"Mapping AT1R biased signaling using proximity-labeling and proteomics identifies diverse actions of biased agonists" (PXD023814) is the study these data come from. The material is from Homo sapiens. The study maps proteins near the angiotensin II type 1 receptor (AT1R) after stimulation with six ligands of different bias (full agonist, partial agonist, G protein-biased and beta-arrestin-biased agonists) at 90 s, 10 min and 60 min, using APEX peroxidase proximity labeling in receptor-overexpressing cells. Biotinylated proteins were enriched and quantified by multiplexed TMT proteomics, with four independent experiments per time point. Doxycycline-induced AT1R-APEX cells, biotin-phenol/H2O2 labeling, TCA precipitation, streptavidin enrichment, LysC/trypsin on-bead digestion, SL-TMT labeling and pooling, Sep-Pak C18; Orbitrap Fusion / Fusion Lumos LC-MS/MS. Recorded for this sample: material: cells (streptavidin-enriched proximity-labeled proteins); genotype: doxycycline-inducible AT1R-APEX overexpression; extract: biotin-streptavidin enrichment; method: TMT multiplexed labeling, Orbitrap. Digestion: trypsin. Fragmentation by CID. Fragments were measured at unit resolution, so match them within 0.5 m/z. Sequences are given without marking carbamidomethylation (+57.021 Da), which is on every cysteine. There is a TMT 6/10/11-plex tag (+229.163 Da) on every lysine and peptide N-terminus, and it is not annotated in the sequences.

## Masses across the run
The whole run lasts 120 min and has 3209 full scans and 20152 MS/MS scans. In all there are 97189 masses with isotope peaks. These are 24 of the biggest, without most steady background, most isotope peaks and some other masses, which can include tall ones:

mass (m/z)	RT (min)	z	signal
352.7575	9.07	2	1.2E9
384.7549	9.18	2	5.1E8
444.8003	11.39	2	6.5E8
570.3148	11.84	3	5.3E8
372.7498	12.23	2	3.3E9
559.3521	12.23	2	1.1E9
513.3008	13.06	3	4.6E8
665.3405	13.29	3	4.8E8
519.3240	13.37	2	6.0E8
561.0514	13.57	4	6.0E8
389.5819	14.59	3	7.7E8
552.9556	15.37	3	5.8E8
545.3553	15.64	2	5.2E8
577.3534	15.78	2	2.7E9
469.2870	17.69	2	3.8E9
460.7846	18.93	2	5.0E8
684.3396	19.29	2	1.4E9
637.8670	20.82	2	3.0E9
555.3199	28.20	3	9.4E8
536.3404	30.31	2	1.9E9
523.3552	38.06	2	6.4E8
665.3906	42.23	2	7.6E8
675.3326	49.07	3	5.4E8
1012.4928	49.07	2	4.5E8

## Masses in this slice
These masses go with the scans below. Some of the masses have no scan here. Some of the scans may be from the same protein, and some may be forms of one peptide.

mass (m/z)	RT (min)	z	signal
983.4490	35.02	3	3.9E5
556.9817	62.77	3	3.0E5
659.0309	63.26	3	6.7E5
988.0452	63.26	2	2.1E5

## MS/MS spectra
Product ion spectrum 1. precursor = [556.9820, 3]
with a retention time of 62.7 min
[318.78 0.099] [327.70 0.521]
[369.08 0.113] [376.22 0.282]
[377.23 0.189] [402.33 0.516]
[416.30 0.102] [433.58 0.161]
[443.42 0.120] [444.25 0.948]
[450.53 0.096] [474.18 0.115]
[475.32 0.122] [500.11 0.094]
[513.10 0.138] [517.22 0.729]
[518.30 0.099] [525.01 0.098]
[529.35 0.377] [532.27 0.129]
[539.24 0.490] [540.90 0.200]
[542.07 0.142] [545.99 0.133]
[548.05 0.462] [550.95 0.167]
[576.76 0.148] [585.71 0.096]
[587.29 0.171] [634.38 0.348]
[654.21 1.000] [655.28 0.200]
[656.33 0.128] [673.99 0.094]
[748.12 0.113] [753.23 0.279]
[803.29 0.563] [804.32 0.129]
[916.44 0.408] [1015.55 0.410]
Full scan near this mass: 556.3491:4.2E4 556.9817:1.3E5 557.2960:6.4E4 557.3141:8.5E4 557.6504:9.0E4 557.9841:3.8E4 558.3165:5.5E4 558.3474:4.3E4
Marked peaks: 517.22 = y_4, 654.21 = y_5 +H, 327.70 = y_5++, 753.23 = y_6 +V, 433.58 = y_7++ +L, 474.18 = b_2 +MI, 587.29 = b_3 +I, 803.29 = b_5 +SE, 916.44 = b_6 +L, 1015.55 = b_7 +V, 576.76 = b_8++ +H, 634.38 = b_9++ +N[Deamidated], 748.12 = b_11++ +NL, 402.33 = y_3 or b_5++, 550.95 = prec-H2O+++, 518.30 = y_4 isotope, 655.28 = y_5 isotope, 804.32 = b_5 isotope
Match: MIISELVHN[Deamidated]NLR
Match confidence: probable, 95%

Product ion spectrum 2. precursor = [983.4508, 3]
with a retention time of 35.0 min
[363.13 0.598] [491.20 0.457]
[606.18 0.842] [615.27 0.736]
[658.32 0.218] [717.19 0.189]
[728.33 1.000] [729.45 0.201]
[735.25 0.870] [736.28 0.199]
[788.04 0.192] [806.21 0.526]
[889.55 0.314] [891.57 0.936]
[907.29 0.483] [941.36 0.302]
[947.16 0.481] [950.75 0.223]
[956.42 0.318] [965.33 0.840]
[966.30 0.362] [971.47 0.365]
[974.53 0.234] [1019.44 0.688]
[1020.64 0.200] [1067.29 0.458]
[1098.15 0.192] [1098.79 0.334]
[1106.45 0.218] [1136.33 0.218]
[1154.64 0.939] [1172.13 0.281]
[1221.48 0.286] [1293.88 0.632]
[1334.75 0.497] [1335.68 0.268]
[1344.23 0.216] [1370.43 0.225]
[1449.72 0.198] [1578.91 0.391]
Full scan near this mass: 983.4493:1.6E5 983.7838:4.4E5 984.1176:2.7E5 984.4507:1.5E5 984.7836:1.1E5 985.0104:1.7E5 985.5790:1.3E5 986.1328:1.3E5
Marked peaks: 363.13 = y_3 +TSR, 491.20 = y_5 +GA, 606.18 = y_6 +D, 735.25 = y_7 +E, 806.21 = y_8 +A, 907.29 = y_9 +T, 1067.29 = y_10 +C, 1370.43 = y_13 +SES, 965.33 = y_18++, 615.27 = b_4, 728.33 = b_5 +L, 891.57 = b_6 +Y, 1019.44 = b_7 +Q, 1106.45 = b_8 +S, 1221.48 = b_9 +D, 1334.75 = b_10 +L, 1449.72 = b_11 +D, 941.36 = b_15++, 1172.13 = b_19++, 1293.88 = b_22++ +DGA, 1344.23 = b_23++ +T, 717.19 = y_7-H2O, 1136.33 = y_11-H2O, 729.45 = b_5 isotope, 736.28 = y_7 isotope, 1335.68 = b_10 isotope
Match: AQSVLYQSDLDESESCTAEDGATSR
Match confidence: confident, 99%

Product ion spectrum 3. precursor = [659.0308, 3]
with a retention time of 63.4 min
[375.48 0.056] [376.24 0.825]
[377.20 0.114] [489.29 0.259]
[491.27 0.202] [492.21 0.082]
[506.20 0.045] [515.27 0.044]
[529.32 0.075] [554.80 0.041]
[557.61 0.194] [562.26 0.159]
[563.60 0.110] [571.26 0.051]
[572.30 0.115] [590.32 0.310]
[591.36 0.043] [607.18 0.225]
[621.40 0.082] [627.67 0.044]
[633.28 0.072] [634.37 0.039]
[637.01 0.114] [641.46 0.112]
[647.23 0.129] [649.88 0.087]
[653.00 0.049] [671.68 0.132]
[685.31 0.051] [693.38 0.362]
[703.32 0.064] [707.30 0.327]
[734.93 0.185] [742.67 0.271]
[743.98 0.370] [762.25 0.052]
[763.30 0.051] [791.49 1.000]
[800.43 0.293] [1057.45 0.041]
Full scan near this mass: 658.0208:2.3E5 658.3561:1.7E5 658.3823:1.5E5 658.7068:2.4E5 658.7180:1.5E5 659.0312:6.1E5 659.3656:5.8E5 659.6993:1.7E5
Marked peaks: 376.24 = y_1 +K, 489.29 = y_2 +I, 590.32 = y_3 +T, 703.32 = y_4 +L, 506.20 = b_2 +YI, 1057.45 = b_7, 529.32 = b_7++, 637.01 = b_9++ +SQ, 693.38 = b_10++ +L, 743.98 = b_11++ +T, 800.43 = b_12++ +I, 572.30 = y_3-H2O, 627.67 = b_9-H2O++, 734.93 = b_11-H2O++, 791.49 = b_12-H2O++ or y_12++, 377.20 = y_1 isotope, 591.36 = y_3 isotope
Match: YIFSDDSSQLTIK
Match confidence: confident, 99%

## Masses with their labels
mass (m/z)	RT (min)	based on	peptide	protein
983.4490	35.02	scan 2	AQSVLYQSDLDESESCTAEDGATSR	ADGRL1
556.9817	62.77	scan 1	MIISELVHN[Deamidated]NLR	ADGRL1 (or a close relative)
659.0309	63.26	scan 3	YIFSDDSSQLTIK	NCAM1
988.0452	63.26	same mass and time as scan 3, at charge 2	YIFSDDSSQLTIK	NCAM1

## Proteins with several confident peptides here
- Scans 1 and 2: 2 peptides of Adhesion G protein-coupled receptor L1 (ADGRL1, O94910). These scans cover residues 1283-1294 and 1349-1373 of its 1474 residues. 1 of the peptides could also come from a close relative.